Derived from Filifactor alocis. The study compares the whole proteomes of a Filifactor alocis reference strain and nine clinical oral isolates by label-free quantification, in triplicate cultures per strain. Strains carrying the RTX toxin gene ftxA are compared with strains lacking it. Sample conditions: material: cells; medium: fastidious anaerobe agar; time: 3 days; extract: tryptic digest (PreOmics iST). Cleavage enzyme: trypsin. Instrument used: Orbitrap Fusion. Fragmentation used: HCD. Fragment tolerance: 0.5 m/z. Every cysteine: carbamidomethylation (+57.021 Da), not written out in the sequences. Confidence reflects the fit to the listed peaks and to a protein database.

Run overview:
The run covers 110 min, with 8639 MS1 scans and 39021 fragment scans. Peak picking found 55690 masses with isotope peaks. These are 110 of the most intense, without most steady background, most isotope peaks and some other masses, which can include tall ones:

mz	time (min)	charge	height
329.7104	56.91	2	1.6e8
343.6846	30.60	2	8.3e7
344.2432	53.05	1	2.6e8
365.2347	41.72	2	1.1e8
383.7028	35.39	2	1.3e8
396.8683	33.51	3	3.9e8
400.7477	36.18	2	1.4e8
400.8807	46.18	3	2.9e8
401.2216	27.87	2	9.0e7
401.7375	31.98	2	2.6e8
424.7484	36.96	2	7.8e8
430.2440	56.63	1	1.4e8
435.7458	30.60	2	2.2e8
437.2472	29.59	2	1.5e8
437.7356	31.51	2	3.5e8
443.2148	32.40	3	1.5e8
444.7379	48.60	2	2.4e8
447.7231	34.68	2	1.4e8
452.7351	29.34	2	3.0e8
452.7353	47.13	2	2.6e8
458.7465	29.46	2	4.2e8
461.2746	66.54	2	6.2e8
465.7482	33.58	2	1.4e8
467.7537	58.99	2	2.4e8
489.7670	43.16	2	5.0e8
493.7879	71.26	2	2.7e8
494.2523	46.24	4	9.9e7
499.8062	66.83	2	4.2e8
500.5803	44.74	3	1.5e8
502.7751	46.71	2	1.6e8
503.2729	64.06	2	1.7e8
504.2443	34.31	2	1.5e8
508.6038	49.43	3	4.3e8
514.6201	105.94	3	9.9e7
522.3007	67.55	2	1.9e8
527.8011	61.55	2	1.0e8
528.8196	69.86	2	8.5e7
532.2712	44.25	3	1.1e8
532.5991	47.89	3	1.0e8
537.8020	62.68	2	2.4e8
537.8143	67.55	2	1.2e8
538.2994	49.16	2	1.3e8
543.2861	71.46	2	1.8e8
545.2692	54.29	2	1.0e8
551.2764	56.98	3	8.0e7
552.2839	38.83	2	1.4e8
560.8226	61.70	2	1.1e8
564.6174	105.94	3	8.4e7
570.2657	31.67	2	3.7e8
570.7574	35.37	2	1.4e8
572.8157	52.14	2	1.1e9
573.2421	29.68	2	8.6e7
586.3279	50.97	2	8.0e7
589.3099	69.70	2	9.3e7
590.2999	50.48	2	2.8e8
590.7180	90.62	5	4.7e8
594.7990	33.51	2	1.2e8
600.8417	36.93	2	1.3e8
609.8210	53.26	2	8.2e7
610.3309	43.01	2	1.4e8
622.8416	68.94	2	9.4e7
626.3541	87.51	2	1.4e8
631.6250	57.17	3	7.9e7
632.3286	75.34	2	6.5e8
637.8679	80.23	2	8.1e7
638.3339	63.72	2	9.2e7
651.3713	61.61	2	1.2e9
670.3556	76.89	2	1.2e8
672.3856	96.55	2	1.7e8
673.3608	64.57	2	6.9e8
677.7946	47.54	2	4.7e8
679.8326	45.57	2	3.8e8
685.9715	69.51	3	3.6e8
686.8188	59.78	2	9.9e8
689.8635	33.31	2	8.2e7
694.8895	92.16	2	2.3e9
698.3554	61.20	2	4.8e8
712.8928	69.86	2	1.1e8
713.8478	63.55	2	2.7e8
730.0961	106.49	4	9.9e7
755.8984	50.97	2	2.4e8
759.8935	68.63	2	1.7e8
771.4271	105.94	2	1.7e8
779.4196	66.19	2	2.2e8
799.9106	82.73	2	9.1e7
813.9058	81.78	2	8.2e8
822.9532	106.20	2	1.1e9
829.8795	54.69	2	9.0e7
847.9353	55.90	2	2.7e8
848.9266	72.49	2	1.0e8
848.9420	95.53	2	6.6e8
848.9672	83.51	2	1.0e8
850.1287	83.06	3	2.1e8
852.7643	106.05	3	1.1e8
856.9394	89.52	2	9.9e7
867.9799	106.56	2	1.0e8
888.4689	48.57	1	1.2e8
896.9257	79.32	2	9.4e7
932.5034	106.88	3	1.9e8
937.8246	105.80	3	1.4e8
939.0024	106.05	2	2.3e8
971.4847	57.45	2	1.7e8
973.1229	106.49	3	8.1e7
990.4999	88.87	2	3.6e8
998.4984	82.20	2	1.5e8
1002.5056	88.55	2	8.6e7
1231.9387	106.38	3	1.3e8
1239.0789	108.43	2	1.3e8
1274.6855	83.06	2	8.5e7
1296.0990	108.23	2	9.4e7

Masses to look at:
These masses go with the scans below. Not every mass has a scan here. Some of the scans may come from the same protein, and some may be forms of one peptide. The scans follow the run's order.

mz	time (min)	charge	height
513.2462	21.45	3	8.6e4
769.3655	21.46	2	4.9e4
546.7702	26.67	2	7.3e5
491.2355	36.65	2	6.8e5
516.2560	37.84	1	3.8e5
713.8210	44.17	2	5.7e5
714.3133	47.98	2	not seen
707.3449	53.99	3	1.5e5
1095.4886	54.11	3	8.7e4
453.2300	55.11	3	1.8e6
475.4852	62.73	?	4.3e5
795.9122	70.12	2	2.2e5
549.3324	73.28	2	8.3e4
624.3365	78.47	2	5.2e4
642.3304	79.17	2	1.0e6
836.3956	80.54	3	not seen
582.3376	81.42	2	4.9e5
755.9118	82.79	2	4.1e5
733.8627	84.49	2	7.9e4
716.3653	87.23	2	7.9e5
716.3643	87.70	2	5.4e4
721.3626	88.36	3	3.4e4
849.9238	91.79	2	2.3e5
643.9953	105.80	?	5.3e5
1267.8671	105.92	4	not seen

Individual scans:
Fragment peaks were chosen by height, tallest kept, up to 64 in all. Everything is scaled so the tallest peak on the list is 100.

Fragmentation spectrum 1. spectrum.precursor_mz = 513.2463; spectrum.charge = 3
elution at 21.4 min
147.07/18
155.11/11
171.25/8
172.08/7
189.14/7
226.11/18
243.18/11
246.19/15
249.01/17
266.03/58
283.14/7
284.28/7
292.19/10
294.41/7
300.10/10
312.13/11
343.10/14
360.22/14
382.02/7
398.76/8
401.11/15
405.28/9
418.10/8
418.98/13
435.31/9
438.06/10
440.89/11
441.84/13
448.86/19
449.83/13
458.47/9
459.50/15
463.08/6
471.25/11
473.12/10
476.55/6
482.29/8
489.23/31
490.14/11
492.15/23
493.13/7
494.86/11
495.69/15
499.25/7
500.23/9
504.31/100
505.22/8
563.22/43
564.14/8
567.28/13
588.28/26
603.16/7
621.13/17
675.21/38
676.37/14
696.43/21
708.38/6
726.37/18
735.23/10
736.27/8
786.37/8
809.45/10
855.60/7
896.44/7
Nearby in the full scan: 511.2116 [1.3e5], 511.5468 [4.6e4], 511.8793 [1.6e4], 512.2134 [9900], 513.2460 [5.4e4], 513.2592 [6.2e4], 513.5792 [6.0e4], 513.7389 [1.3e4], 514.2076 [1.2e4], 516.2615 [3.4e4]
Annotation:
147.07  y(1) +K
246.19  y(2) +V
360.22  y(3) +N
489.23  y(4) +E
588.28  y(5) +V
675.21  y(6) +S
459.50  y(8)^2 +NQ
266.03  b(2) +HQ
492.15  b(4) +PE
621.13  b(5) +E
735.23  b(6) +N
696.43  b(12)^2
343.10  y(3)-NH3
471.25  y(4)-H2O
786.37  y(7)-NH3
249.01  b(2)-NH3
603.16  b(5)-H2O
490.14  y(4)+i
493.13  b(4)+i
676.37  y(6)+i
Proposed sequence: HQPEENQSVENVK
Confidence: firm

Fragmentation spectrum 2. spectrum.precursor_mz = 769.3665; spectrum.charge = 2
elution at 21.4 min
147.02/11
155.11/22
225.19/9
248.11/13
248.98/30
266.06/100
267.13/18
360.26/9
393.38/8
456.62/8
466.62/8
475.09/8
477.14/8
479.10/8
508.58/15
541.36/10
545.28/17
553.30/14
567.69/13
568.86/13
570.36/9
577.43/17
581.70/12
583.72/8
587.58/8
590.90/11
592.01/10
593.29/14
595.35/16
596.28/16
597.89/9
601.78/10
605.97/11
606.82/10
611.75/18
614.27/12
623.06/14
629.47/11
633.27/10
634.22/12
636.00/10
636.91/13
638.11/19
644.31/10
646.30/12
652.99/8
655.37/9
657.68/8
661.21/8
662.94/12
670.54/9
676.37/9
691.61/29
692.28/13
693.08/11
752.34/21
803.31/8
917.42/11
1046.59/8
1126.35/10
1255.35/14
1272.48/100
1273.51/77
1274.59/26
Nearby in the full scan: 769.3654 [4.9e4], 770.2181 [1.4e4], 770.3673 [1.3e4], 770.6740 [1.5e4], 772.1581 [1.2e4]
The same neutral mass as scan 1, at another charge and at about the same time. Recurring here: that scan's b(2), y(1) and y(3).
Annotation:
147.02  y(1) +K
360.26  y(3) +NV
803.31  y(7)
917.42  y(8) +N
1046.59  y(9) +E
1272.48  y(11) +PE
636.91  y(11)^2
266.06  b(2) +HQ
570.36  y(5)-H2O
248.11  b(2)-H2O
248.98  b(2)-NH3
475.09  b(4)-NH3
593.29  a(5)
1273.51  y(11)+i
Proposed sequence: HQPEENQSVENVK
Confidence: firm

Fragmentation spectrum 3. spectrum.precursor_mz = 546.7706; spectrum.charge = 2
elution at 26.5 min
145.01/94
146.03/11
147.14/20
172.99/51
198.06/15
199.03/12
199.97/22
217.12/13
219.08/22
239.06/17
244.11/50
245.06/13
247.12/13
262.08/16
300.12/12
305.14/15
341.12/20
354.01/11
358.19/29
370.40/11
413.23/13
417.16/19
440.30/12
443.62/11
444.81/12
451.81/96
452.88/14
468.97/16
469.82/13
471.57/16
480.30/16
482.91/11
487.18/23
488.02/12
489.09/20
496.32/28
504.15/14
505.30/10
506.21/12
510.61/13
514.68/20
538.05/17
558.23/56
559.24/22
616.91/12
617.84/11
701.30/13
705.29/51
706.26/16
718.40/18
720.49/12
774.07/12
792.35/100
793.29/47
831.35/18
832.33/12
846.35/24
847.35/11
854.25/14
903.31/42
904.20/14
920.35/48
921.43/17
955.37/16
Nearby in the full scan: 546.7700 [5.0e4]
Annotation:
147.14  y(1) +K
244.11  y(2) +P
358.19  y(3) +N
487.18  y(4) +E
558.23  y(5) +A
705.29  y(6) +F
792.35  y(7) +S
920.35  y(8) +Q
496.32  y(9)^2 +A
172.99  b(2) +TA
341.12  y(3)-NH3
451.81  y(8)-H2O^2
831.35  b(8)-H2O
145.01  a(2)
559.24  y(5)+i
706.26  y(6)+i
793.29  y(7)+i
921.43  y(8)+i
Proposed sequence: TAQSFAENPK
Confidence: firm

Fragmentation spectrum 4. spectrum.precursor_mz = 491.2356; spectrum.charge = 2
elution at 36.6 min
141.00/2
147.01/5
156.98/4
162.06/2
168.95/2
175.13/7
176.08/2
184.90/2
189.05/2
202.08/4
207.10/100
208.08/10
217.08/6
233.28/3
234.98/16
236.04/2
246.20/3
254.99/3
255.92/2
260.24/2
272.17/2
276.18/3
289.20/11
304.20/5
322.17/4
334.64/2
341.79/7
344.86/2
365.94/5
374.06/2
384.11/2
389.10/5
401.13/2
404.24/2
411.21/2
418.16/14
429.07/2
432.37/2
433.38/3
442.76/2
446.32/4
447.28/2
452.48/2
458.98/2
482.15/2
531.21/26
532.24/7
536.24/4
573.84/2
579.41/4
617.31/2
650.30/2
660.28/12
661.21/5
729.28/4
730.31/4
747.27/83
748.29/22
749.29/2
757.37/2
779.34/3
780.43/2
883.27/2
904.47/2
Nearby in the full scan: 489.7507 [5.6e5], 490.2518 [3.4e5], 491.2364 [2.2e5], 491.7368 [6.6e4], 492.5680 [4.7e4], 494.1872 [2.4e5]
Annotation:
175.13  y(1) +R
289.20  y(2) +N
418.16  y(3) +E
531.21  y(4) +I
660.28  y(5) +E
747.27  y(6) +S
234.98  b(2) +SF
322.17  b(3) +S
272.17  y(2)-NH3
401.13  y(3)-NH3
729.28  y(6)-H2O
730.31  y(6)-NH3
217.08  b(2)-H2O
304.20  b(3)-H2O
207.10  a(2)
536.24  a(5)
779.34  a(7)
532.24  y(4)+i
661.21  y(5)+i
748.29  y(6)+i
Proposed sequence: SFSEIENR
Confidence: firm

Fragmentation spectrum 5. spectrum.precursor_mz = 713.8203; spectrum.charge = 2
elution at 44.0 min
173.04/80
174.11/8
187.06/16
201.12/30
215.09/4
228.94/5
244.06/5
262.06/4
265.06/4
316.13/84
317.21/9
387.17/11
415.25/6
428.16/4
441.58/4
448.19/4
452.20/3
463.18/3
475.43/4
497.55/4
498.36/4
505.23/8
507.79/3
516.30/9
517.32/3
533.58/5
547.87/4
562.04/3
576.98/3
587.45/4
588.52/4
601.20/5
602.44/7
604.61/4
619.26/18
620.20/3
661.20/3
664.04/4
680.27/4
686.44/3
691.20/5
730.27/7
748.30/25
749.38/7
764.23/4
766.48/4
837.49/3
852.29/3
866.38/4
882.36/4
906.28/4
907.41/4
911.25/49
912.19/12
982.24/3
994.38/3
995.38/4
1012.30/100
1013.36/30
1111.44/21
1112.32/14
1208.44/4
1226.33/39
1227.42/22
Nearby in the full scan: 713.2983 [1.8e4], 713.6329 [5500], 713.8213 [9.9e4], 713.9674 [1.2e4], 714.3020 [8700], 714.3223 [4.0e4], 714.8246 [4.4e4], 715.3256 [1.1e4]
Annotation:
262.06  y(2) +DK
448.19  y(4) +GE
505.23  y(5) +G
619.26  y(6) +N
748.30  y(7) +E
911.25  y(8) +Y
1012.30  y(9) +T
1111.44  y(10) +V
1226.33  y(11) +D
201.12  b(2) +SL
316.13  b(3) +D
415.25  b(4) +V
516.30  b(5) +T
244.06  y(2)-H2O
601.20  y(6)-H2O
730.27  y(7)-H2O
994.38  y(9)-H2O
995.38  y(9)-NH3
1208.44  y(11)-H2O
173.04  a(2)
387.17  a(4)
517.32  b(5)+i
620.20  y(6)+i
749.38  y(7)+i
912.19  y(8)+i
1013.36  y(9)+i
1112.32  y(10)+i
1227.42  y(11)+i
Proposed sequence: SLDVTYENGGEDK
Confidence: firm

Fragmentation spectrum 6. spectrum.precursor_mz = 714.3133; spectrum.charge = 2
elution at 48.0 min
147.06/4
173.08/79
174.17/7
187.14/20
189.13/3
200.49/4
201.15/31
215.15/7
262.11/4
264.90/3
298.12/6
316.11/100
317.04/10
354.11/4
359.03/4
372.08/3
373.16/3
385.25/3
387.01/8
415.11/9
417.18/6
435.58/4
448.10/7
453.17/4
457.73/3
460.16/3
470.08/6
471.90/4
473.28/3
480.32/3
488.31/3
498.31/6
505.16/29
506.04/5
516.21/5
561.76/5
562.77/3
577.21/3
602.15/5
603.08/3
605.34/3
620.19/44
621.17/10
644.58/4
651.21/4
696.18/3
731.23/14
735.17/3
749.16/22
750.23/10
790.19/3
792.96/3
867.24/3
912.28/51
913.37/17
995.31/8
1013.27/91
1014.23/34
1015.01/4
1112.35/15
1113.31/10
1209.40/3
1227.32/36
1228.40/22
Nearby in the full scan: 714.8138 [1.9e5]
Against scan 5, the neutral mass is about 0.99 Da heavier. Recurring here: scan 5's b(2), b(3), b(4), b(5), y(2), y(4) and y(5).
Annotation:
147.06  y(1) +K
262.11  y(2) +D
448.10  y(4) +GE
505.16  y(5) +G
620.19  y(6) +N[+0.9840]
749.16  y(7) +E
912.28  y(8) +Y
1013.27  y(9) +T
1112.35  y(10) +V
1227.32  y(11) +D
201.15  b(2) +SL
316.11  b(3) +D
415.11  b(4) +V
516.21  b(5) +T
373.16  y(3)-H2O
602.15  y(6)-H2O
731.23  y(7)-H2O
995.31  y(9)-H2O
1209.40  y(11)-H2O
298.12  b(3)-H2O
790.19  b(7)-H2O
173.08  a(2)
387.01  a(4)
651.21  a(6)
506.04  y(5)+i
621.17  y(6)+i
750.23  y(7)+i
913.37  y(8)+i
1014.23  y(9)+i
1113.31  y(10)+i
1228.40  y(11)+i
Proposed sequence: SLDVTYEN[+0.9840]GGEDK
Confidence: firm

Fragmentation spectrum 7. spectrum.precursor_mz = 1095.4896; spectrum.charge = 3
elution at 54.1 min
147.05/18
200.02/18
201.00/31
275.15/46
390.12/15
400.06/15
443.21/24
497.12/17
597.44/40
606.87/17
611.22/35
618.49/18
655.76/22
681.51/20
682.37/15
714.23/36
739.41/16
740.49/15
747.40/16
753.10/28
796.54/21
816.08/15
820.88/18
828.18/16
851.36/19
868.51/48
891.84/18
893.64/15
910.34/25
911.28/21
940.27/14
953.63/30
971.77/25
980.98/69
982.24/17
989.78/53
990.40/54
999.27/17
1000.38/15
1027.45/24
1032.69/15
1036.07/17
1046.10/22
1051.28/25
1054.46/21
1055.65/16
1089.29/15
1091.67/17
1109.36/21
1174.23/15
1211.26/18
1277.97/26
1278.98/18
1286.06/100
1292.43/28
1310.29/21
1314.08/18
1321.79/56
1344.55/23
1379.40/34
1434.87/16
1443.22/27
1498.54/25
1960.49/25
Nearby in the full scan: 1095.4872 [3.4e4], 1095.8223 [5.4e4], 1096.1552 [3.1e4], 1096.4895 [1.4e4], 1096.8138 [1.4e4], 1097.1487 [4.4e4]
Annotation: none
Proposed sequence: unidentified

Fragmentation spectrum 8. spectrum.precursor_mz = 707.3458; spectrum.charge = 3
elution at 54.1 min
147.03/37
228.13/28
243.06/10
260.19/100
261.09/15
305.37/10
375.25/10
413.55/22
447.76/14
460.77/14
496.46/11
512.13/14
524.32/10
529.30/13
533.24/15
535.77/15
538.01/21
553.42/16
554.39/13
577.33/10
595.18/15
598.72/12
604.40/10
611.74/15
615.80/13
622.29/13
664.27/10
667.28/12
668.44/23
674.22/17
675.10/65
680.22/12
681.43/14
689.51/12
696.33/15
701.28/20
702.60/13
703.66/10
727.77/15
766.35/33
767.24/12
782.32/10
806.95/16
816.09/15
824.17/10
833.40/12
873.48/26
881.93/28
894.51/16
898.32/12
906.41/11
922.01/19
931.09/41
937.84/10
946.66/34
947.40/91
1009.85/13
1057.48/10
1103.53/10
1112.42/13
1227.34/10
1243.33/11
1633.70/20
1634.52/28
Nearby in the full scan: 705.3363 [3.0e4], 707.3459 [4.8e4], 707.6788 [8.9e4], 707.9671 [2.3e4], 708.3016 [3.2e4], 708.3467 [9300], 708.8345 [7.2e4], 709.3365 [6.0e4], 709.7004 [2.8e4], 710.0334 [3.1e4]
Annotation: none
Proposed sequence: not identified

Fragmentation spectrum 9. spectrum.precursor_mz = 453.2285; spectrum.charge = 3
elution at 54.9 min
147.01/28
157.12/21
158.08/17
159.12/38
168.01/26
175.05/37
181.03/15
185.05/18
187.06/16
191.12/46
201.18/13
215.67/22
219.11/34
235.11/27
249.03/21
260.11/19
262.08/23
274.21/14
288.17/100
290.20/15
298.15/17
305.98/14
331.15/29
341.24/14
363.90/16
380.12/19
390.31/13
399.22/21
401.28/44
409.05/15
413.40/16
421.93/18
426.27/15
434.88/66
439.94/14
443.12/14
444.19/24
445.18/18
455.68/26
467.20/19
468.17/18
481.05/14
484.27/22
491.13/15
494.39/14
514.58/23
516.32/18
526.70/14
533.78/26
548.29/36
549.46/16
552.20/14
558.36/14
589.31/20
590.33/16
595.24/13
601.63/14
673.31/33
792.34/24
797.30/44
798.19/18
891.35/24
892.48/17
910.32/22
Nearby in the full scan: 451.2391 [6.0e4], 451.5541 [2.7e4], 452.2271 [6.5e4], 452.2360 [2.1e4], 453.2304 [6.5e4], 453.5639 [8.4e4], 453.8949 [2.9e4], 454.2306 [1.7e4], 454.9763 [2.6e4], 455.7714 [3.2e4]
Annotation: none
Proposed sequence: none found

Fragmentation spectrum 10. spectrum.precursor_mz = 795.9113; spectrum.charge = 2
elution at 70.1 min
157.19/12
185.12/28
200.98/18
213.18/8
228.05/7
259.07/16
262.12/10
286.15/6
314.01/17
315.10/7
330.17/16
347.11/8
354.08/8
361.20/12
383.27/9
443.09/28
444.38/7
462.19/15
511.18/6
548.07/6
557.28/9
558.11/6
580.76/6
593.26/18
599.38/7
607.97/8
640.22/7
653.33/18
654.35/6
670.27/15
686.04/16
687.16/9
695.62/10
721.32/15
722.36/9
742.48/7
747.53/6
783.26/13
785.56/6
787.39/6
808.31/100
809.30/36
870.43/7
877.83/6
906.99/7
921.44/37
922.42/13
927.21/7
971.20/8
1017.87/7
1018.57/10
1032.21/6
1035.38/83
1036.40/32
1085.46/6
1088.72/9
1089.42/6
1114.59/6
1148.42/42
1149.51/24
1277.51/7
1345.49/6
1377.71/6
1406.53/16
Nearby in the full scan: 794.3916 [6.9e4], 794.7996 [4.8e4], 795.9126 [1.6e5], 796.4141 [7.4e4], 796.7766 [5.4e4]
Annotation:
262.12  y(2) +SR
361.20  y(3) +V
462.19  y(4) +T
593.26  y(5) +M
721.32  y(6) +Q
808.31  y(7) +S
921.44  y(8) +I
1035.38  y(9) +N
1148.42  y(10) +L
1277.51  y(11) +E
1406.53  y(12) +E
185.12  b(2) +IA
314.01  b(3) +E
443.09  b(4) +E
670.27  b(6) +LN
783.26  b(7) +I
870.43  b(8) +S
1018.57  y(9)-NH3
653.33  b(6)-NH3
157.19  a(2)
286.15  a(3)
654.35  b(6)-NH3+i
722.36  y(6)+i
809.30  y(7)+i
922.42  y(8)+i
1036.40  y(9)+i
1149.51  y(10)+i
Proposed sequence: IAEELNISQMTVSR
Confidence: firm

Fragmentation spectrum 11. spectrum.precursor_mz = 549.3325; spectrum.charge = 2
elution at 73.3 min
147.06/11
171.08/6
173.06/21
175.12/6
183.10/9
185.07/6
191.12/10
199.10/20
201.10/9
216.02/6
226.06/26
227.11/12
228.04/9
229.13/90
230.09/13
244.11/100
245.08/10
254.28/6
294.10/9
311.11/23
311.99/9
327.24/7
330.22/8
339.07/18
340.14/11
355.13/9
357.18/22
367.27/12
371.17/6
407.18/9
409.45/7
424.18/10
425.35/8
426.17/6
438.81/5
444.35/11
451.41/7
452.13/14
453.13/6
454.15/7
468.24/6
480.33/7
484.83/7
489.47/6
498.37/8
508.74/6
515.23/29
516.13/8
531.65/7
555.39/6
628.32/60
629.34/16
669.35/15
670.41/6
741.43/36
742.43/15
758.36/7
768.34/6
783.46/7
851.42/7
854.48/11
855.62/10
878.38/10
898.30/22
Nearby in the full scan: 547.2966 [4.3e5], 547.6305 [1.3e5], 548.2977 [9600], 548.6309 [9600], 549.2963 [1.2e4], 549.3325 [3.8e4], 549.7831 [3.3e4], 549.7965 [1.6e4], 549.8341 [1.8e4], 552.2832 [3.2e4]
Annotation:
147.06  y(1) +K
244.11  y(2) +P
444.35  y(4) +SI
515.23  y(5) +A
628.32  y(6) +L
741.43  y(7) +I
371.17  y(7)^2
484.83  y(9)^2 +NI
339.07  b(3)-H2O
452.13  b(4)-H2O
216.02  a(2)
555.39  a(5)
226.06  b(2)-H2O or y(2)-H2O
357.18  y(3) or b(3)
854.48  y(8) or b(8)
516.13  y(5)+i
629.34  y(6)+i
742.43  y(7)+i
Proposed sequence: ENIILASIPK
Confidence: good

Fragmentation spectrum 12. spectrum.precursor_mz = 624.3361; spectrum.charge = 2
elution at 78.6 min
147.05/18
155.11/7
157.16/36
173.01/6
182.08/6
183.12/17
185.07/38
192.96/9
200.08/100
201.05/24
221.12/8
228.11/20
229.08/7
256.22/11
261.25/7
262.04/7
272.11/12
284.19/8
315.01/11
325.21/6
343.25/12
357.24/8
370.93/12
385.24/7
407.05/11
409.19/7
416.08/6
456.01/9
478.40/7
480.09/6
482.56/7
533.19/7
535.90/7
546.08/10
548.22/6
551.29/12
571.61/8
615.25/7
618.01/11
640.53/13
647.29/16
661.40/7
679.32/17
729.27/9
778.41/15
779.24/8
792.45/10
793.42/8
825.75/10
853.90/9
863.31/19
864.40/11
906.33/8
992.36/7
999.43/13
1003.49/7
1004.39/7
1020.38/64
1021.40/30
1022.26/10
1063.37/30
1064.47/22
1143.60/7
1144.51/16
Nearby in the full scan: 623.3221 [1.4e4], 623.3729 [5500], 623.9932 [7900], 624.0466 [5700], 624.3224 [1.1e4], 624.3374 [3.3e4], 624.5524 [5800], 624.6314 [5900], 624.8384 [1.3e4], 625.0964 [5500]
Annotation:
147.05  y(1) +K
778.41  y(6)
906.33  y(7) +Q
1020.38  y(8) +N
228.11  b(2) +NI
647.29  y(5)-H2O
1003.49  y(8)-NH3
325.21  b(3)-NH3
200.08  a(2)
615.25  precursor-H2O^2
779.24  y(6)+i
1021.40  y(8)+i
Proposed sequence: NINQLEEFLK
Confidence: good

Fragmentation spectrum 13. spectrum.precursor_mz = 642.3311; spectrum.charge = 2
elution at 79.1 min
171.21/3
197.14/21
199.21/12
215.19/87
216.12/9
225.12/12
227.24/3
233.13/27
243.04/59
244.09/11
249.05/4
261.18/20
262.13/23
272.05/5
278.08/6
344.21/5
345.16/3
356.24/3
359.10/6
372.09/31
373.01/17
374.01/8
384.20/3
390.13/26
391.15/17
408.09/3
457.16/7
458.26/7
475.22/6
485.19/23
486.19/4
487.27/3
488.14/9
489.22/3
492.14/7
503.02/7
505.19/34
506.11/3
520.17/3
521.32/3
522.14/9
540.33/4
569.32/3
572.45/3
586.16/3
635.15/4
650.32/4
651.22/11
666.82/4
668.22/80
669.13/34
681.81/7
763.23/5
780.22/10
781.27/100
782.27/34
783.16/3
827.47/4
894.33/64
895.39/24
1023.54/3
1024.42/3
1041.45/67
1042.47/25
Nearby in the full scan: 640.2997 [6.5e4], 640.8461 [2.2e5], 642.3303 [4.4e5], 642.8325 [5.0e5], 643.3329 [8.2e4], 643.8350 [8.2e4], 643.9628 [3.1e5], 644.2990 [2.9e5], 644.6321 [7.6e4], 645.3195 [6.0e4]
Annotation:
262.13  y(2) +DK
391.15  y(3) +E
505.19  y(4) +N
668.22  y(5) +Y
781.27  y(6) +L
894.33  y(7) +L
1041.45  y(8) +F
243.04  b(2) +EL
390.13  b(3) +F
488.14  y(4)-NH3
651.22  y(5)-NH3
763.23  y(6)-H2O
1023.54  y(8)-H2O
225.12  b(2)-H2O
372.09  b(3)-H2O
485.19  b(4)-H2O
215.19  a(2)
475.22  a(4)
489.22  y(4)-NH3+i
506.11  y(4)+i
669.13  y(5)+i
782.27  y(6)+i
895.39  y(7)+i
1042.47  y(8)+i
Proposed sequence: ELFLLYNEDK
Confidence: firm

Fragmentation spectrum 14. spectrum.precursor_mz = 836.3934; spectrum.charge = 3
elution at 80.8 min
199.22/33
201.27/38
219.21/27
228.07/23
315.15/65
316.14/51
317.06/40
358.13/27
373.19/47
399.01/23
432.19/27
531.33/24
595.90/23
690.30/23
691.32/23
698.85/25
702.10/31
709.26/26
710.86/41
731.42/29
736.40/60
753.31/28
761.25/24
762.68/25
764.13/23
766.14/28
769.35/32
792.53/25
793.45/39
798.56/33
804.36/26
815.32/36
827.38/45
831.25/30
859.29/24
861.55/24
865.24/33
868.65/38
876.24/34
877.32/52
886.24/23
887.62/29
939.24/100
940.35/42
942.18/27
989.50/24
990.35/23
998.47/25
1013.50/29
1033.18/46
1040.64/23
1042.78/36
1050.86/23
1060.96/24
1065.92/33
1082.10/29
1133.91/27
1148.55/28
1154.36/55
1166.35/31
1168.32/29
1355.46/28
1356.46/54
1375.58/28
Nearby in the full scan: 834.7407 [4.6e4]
Annotation: none
Proposed sequence: no confident match

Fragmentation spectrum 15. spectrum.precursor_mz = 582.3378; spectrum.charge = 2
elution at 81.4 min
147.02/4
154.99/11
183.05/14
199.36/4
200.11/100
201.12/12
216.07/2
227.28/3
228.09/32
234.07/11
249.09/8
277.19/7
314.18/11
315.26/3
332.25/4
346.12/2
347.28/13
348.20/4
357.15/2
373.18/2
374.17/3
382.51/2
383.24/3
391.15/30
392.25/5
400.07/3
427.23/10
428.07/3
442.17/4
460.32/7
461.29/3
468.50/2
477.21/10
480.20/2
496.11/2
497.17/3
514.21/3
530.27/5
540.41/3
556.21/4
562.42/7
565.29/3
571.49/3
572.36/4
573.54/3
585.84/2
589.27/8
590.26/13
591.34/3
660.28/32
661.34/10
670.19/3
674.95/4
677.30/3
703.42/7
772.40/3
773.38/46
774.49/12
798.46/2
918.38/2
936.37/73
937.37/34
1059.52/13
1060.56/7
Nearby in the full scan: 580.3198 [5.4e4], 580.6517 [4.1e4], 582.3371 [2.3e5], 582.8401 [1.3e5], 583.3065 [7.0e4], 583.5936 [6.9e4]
Annotation:
147.02  y(1) +K
234.07  y(2) +S
347.28  y(3) +L
460.32  y(4) +I
589.27  y(5) +E
660.28  y(6) +A
773.38  y(7) +I
936.37  y(8) +Y
228.09  b(2) +NL
391.15  b(3) +Y
216.07  y(2)-H2O
442.17  y(4)-H2O
918.38  y(8)-H2O
373.18  b(3)-H2O
374.17  b(3)-NH3
200.11  a(2)
392.25  b(3)+i
661.34  y(6)+i
774.49  y(7)+i
937.37  y(8)+i
Proposed sequence: NLYIAEILSK
Confidence: firm

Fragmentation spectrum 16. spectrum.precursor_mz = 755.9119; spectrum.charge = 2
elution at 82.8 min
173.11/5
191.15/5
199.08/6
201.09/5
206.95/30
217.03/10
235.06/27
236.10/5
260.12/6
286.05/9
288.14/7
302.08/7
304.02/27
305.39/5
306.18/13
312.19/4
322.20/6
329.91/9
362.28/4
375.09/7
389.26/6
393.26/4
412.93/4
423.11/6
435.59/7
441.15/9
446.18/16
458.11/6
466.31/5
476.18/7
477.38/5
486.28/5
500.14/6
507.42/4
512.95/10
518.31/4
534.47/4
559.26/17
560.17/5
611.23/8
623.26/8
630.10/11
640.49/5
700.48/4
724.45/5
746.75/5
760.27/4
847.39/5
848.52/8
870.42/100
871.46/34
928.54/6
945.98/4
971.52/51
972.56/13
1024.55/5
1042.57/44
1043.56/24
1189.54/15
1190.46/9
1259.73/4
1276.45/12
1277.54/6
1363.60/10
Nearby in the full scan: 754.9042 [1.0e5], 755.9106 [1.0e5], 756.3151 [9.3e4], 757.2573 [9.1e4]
Annotation:
260.12  y(2) +IK
389.26  y(3) +E
446.18  y(4) +G
559.26  y(5) +I
870.42  y(8) +PTI
971.52  y(9) +T
486.28  y(9)^2
1042.57  y(10) +A
1189.54  y(11) +F
1276.45  y(12) +S
1363.60  y(13) +S
235.06  b(2) +FS
322.20  b(3) +S
1024.55  y(10)-H2O
512.95  y(10)-H2O^2
217.03  b(2)-H2O
304.02  b(3)-H2O
623.26  b(6)-H2O
206.95  a(2)
441.15  a(4)
560.17  y(5)+i
871.46  y(8)+i
972.56  y(9)+i
1043.56  y(10)+i
1190.46  y(11)+i
1277.54  y(12)+i
Proposed sequence: FSSFATPTIIGEIK
Confidence: firm

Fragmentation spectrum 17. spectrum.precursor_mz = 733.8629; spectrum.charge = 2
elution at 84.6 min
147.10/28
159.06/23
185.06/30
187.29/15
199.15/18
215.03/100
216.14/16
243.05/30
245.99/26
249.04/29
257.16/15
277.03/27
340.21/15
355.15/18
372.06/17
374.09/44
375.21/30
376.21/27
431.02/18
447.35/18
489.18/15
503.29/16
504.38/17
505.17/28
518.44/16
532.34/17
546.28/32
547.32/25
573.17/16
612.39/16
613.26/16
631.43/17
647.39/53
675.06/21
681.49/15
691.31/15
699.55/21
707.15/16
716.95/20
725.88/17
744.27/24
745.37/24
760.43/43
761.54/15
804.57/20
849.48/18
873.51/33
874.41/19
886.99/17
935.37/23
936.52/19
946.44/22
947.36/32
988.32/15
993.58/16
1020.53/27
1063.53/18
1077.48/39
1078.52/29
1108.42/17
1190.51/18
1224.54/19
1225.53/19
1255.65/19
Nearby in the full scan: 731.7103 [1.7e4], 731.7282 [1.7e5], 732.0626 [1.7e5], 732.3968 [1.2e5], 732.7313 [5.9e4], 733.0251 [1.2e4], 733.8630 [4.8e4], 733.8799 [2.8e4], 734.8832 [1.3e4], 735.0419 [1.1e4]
Annotation:
147.10  y(1) +K
376.21  y(3) +TQ
489.18  y(4) +I
546.28  y(5) +G
647.39  y(6) +T
760.43  y(7) +I
946.44  y(8) +W
1190.51  y(10) +DE
277.03  b(2) +EF
707.15  b(5) +DEW
257.16  y(2)-H2O
374.09  b(3)-H2O
249.04  a(2)
1063.53  a(9)
159.06  imm(W)
761.54  y(7)+i
Proposed sequence: EFDEWITGITQK
Confidence: firm

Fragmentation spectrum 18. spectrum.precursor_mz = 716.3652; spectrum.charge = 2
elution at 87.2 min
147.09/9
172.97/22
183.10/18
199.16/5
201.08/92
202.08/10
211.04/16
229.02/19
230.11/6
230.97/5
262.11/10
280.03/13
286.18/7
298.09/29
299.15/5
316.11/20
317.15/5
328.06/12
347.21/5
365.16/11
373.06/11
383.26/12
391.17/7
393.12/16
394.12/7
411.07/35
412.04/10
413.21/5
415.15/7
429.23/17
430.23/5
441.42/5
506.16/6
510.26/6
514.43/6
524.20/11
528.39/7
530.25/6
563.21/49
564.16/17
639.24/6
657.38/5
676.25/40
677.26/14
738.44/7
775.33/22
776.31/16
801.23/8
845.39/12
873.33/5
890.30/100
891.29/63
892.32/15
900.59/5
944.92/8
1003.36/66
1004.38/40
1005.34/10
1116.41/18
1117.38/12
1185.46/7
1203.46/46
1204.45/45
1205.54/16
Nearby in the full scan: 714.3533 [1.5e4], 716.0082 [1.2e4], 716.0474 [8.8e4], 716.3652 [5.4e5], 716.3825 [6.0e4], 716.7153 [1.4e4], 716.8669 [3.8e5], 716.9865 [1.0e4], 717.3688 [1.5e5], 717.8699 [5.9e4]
Annotation:
147.09  y(1) +K
262.11  y(2) +D
391.17  y(3) +E
506.16  y(4) +D
563.21  y(5) +G
676.25  y(6) +L
775.33  y(7) +V
890.30  y(8) +D
1003.36  y(9) +I
1116.41  y(10) +L
1203.46  y(11) +S
229.02  b(2) +EV
316.11  b(3) +S
429.23  b(4) +L
657.38  b(6) +ID
373.06  y(3)-H2O
873.33  y(8)-NH3
1185.46  y(11)-H2O
211.04  b(2)-H2O
298.09  b(3)-H2O
411.07  b(4)-H2O
524.20  b(5)-H2O
639.24  b(6)-H2O
738.44  b(7)-H2O
201.08  a(2)
412.04  b(4)-H2O+i
430.23  b(4)+i
564.16  y(5)+i
677.26  y(6)+i
891.29  y(8)+i
1004.38  y(9)+i
1117.38  y(10)+i
Proposed sequence: EVSLIDVLGDEDK
Confidence: firm

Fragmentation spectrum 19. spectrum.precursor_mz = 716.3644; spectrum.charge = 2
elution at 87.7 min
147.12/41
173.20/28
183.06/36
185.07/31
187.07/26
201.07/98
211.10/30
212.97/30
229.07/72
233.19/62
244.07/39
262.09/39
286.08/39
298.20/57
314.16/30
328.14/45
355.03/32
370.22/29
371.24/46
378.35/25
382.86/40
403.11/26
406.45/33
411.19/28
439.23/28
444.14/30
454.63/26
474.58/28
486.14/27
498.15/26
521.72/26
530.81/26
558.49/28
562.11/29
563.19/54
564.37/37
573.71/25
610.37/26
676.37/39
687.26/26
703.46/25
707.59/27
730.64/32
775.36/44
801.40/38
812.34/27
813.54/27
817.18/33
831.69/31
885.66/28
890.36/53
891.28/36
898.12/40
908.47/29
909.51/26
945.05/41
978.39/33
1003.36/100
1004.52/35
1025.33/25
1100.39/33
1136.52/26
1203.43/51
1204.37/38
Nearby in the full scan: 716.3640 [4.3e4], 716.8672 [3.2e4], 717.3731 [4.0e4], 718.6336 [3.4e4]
The same precursor as scan 18. The peaks in common include that scan's y(1), y(2), y(5), y(6), y(7), y(8), y(9) and y(11).
Annotation:
147.12  y(1) +K
262.09  y(2) +D
563.19  y(5) +GDE
676.37  y(6) +L
775.36  y(7) +V
890.36  y(8) +D
1003.36  y(9) +I
1203.43  y(11) +SL
229.07  b(2) +EV
211.10  b(2)-H2O
411.19  b(4)-H2O
908.47  b(9)-H2O
201.07  a(2)
707.59  precursor-H2O^2
891.28  y(8)+i
1004.52  y(9)+i
1204.37  y(11)+i
Proposed sequence: EVSLIDVLGDEDK
Confidence: firm

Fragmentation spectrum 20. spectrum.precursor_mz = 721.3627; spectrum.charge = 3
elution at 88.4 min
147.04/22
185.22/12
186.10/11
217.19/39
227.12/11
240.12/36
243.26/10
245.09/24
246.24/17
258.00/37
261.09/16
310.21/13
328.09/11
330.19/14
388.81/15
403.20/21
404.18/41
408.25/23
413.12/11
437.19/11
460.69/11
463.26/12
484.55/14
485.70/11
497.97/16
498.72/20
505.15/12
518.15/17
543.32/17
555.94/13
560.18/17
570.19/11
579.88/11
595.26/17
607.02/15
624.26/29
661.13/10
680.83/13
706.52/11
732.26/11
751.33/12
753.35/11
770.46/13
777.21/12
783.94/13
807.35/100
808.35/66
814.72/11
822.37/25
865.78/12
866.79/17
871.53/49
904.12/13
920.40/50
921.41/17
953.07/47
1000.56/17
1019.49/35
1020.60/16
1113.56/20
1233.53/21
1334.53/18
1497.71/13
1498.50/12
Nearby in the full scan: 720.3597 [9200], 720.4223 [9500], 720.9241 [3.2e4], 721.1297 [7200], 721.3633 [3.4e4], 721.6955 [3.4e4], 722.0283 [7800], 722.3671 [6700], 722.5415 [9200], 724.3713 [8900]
Annotation: none
Proposed sequence: unassigned

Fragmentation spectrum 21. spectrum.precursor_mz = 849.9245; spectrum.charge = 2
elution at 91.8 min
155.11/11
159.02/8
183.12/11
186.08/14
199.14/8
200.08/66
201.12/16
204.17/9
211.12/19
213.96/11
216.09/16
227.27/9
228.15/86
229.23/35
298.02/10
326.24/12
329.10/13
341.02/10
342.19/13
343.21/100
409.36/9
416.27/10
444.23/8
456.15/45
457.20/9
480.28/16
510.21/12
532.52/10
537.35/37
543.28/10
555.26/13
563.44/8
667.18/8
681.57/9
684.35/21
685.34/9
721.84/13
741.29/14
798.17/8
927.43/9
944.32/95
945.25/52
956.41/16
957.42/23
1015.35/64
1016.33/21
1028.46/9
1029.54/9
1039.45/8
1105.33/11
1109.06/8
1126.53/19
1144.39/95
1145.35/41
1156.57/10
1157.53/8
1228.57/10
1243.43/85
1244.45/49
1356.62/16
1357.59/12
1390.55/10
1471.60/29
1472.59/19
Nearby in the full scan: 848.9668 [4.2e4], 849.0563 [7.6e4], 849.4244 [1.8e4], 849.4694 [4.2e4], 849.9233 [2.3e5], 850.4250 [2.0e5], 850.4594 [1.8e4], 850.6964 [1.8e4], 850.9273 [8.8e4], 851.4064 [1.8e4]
Annotation:
204.17  y(2) +GK
480.28  y(4) +FE
537.35  y(5) +G
944.32  y(8) +PYF
1015.35  y(9) +A
1144.39  y(10) +E
1243.43  y(11) +V
1356.62  y(12) +I
1471.60  y(13) +D
228.15  b(2) +NL
343.21  b(3) +D
456.15  b(4) +I
555.26  b(5) +V
186.08  y(2)-H2O
927.43  y(8)-NH3
1126.53  y(10)-H2O
211.12  b(2)-NH3
326.24  b(3)-NH3
200.08  a(2)
667.18  b(6)-NH3 or y(6)-NH3
684.35  y(6) or b(6)
457.20  b(4)+i
945.25  y(8)+i
1016.33  y(9)+i
1145.35  y(10)+i
1244.45  y(11)+i
1357.59  y(12)+i
1472.59  y(13)+i
Proposed sequence: NLDIVEAPYFGFEGK
Confidence: firm

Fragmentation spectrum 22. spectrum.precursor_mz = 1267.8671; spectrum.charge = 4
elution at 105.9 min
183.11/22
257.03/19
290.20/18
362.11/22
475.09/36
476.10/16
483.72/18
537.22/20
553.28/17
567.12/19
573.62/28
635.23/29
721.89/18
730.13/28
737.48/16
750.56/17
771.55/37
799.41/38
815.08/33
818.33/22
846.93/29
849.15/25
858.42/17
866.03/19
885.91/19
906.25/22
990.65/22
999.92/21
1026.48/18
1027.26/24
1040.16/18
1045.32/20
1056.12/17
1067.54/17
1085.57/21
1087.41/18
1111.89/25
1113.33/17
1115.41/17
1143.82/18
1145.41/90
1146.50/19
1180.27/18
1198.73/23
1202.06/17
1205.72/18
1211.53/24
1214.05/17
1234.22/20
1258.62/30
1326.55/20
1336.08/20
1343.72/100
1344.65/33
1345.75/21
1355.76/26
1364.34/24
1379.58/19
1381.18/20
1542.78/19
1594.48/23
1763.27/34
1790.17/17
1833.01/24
Annotation: none
Proposed sequence: none found

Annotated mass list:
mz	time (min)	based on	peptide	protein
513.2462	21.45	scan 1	HQPEENQSVENVK	O-antigen ligase-related domain-containing protein (D6GTV9)
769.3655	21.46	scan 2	HQPEENQSVENVK	O-antigen ligase-related domain-containing protein (D6GTV9)
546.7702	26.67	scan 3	TAQSFAENPK	RNA polymerase sigma-70 factor, sigma-B/F/G subfamily (D6GSU1)
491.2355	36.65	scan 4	SFSEIENR	RNA polymerase sigma-70 factor, sigma-B/F/G subfamily (D6GSU1)
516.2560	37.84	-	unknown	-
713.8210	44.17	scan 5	SLDVTYENGGEDK	RNA polymerase sigma-70 factor, sigma-B/F/G subfamily (D6GSU1)
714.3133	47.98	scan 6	SLDVTYEN[+0.9840]GGEDK	RNA polymerase sigma-70 factor, sigma-B/F/G subfamily (D6GSU1)
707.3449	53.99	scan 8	unknown	-
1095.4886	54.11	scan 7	unknown	-
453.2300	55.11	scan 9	unknown	-
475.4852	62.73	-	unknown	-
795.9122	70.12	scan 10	IAEELNISQMTVSR	RNA polymerase sigma-70 factor, sigma-B/F/G subfamily (D6GSU1)
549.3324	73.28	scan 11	ENIILASIPK	Uncharacterized protein (D6GQD4)
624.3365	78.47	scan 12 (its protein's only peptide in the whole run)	NINQLEEFLK	UPF0122 protein HMPREF0389_00817 (D6GQ42) (rests on one peptide)
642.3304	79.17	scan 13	ELFLLYNEDK	RNA polymerase sigma-70 factor, sigma-B/F/G subfamily (D6GSU1)
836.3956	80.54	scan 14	unknown	-
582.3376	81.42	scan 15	NLYIAEILSK	RNA polymerase sigma-70 factor, sigma-B/F/G subfamily (D6GSU1)
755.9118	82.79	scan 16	FSSFATPTIIGEIK	RNA polymerase sigma-70 factor, sigma-B/F/G subfamily (D6GSU1)
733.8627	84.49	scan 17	EFDEWITGITQK	Uncharacterized protein (D6GQD4)
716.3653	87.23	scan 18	EVSLIDVLGDEDK	RNA polymerase sigma-70 factor, sigma-B/F/G subfamily (D6GSU1)
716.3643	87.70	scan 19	EVSLIDVLGDEDK	RNA polymerase sigma-70 factor, sigma-B/F/G subfamily (D6GSU1)
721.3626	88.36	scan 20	unknown	-
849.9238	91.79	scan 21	NLDIVEAPYFGFEGK	O-antigen ligase-related domain-containing protein (D6GTV9)
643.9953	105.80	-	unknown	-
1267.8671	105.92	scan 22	unknown	-

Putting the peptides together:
- Scans 1, 2 and 21: 2 peptides of O-antigen ligase-related domain-containing protein (HMPREF0389_01548, D6GTV9). These scans cover residues 3-15 and 582-596 of its 751 residues.
- Scans 3, 4, 5, 6, 10, 13, 15, 16, 18 and 19: 8 peptides of RNA polymerase sigma-70 factor, sigma-B/F/G subfamily (HMPREF0389_01178, D6GSU1). These scans cover residues 12-21, 29-38, 51-60, 95-108, 176-209 and 240-253 of its 273 residues.
- Scans 11 and 17: 2 peptides of Uncharacterized protein (HMPREF0389_00909, D6GQD4). These scans cover residues 31-42 and 176-185 of its 371 residues.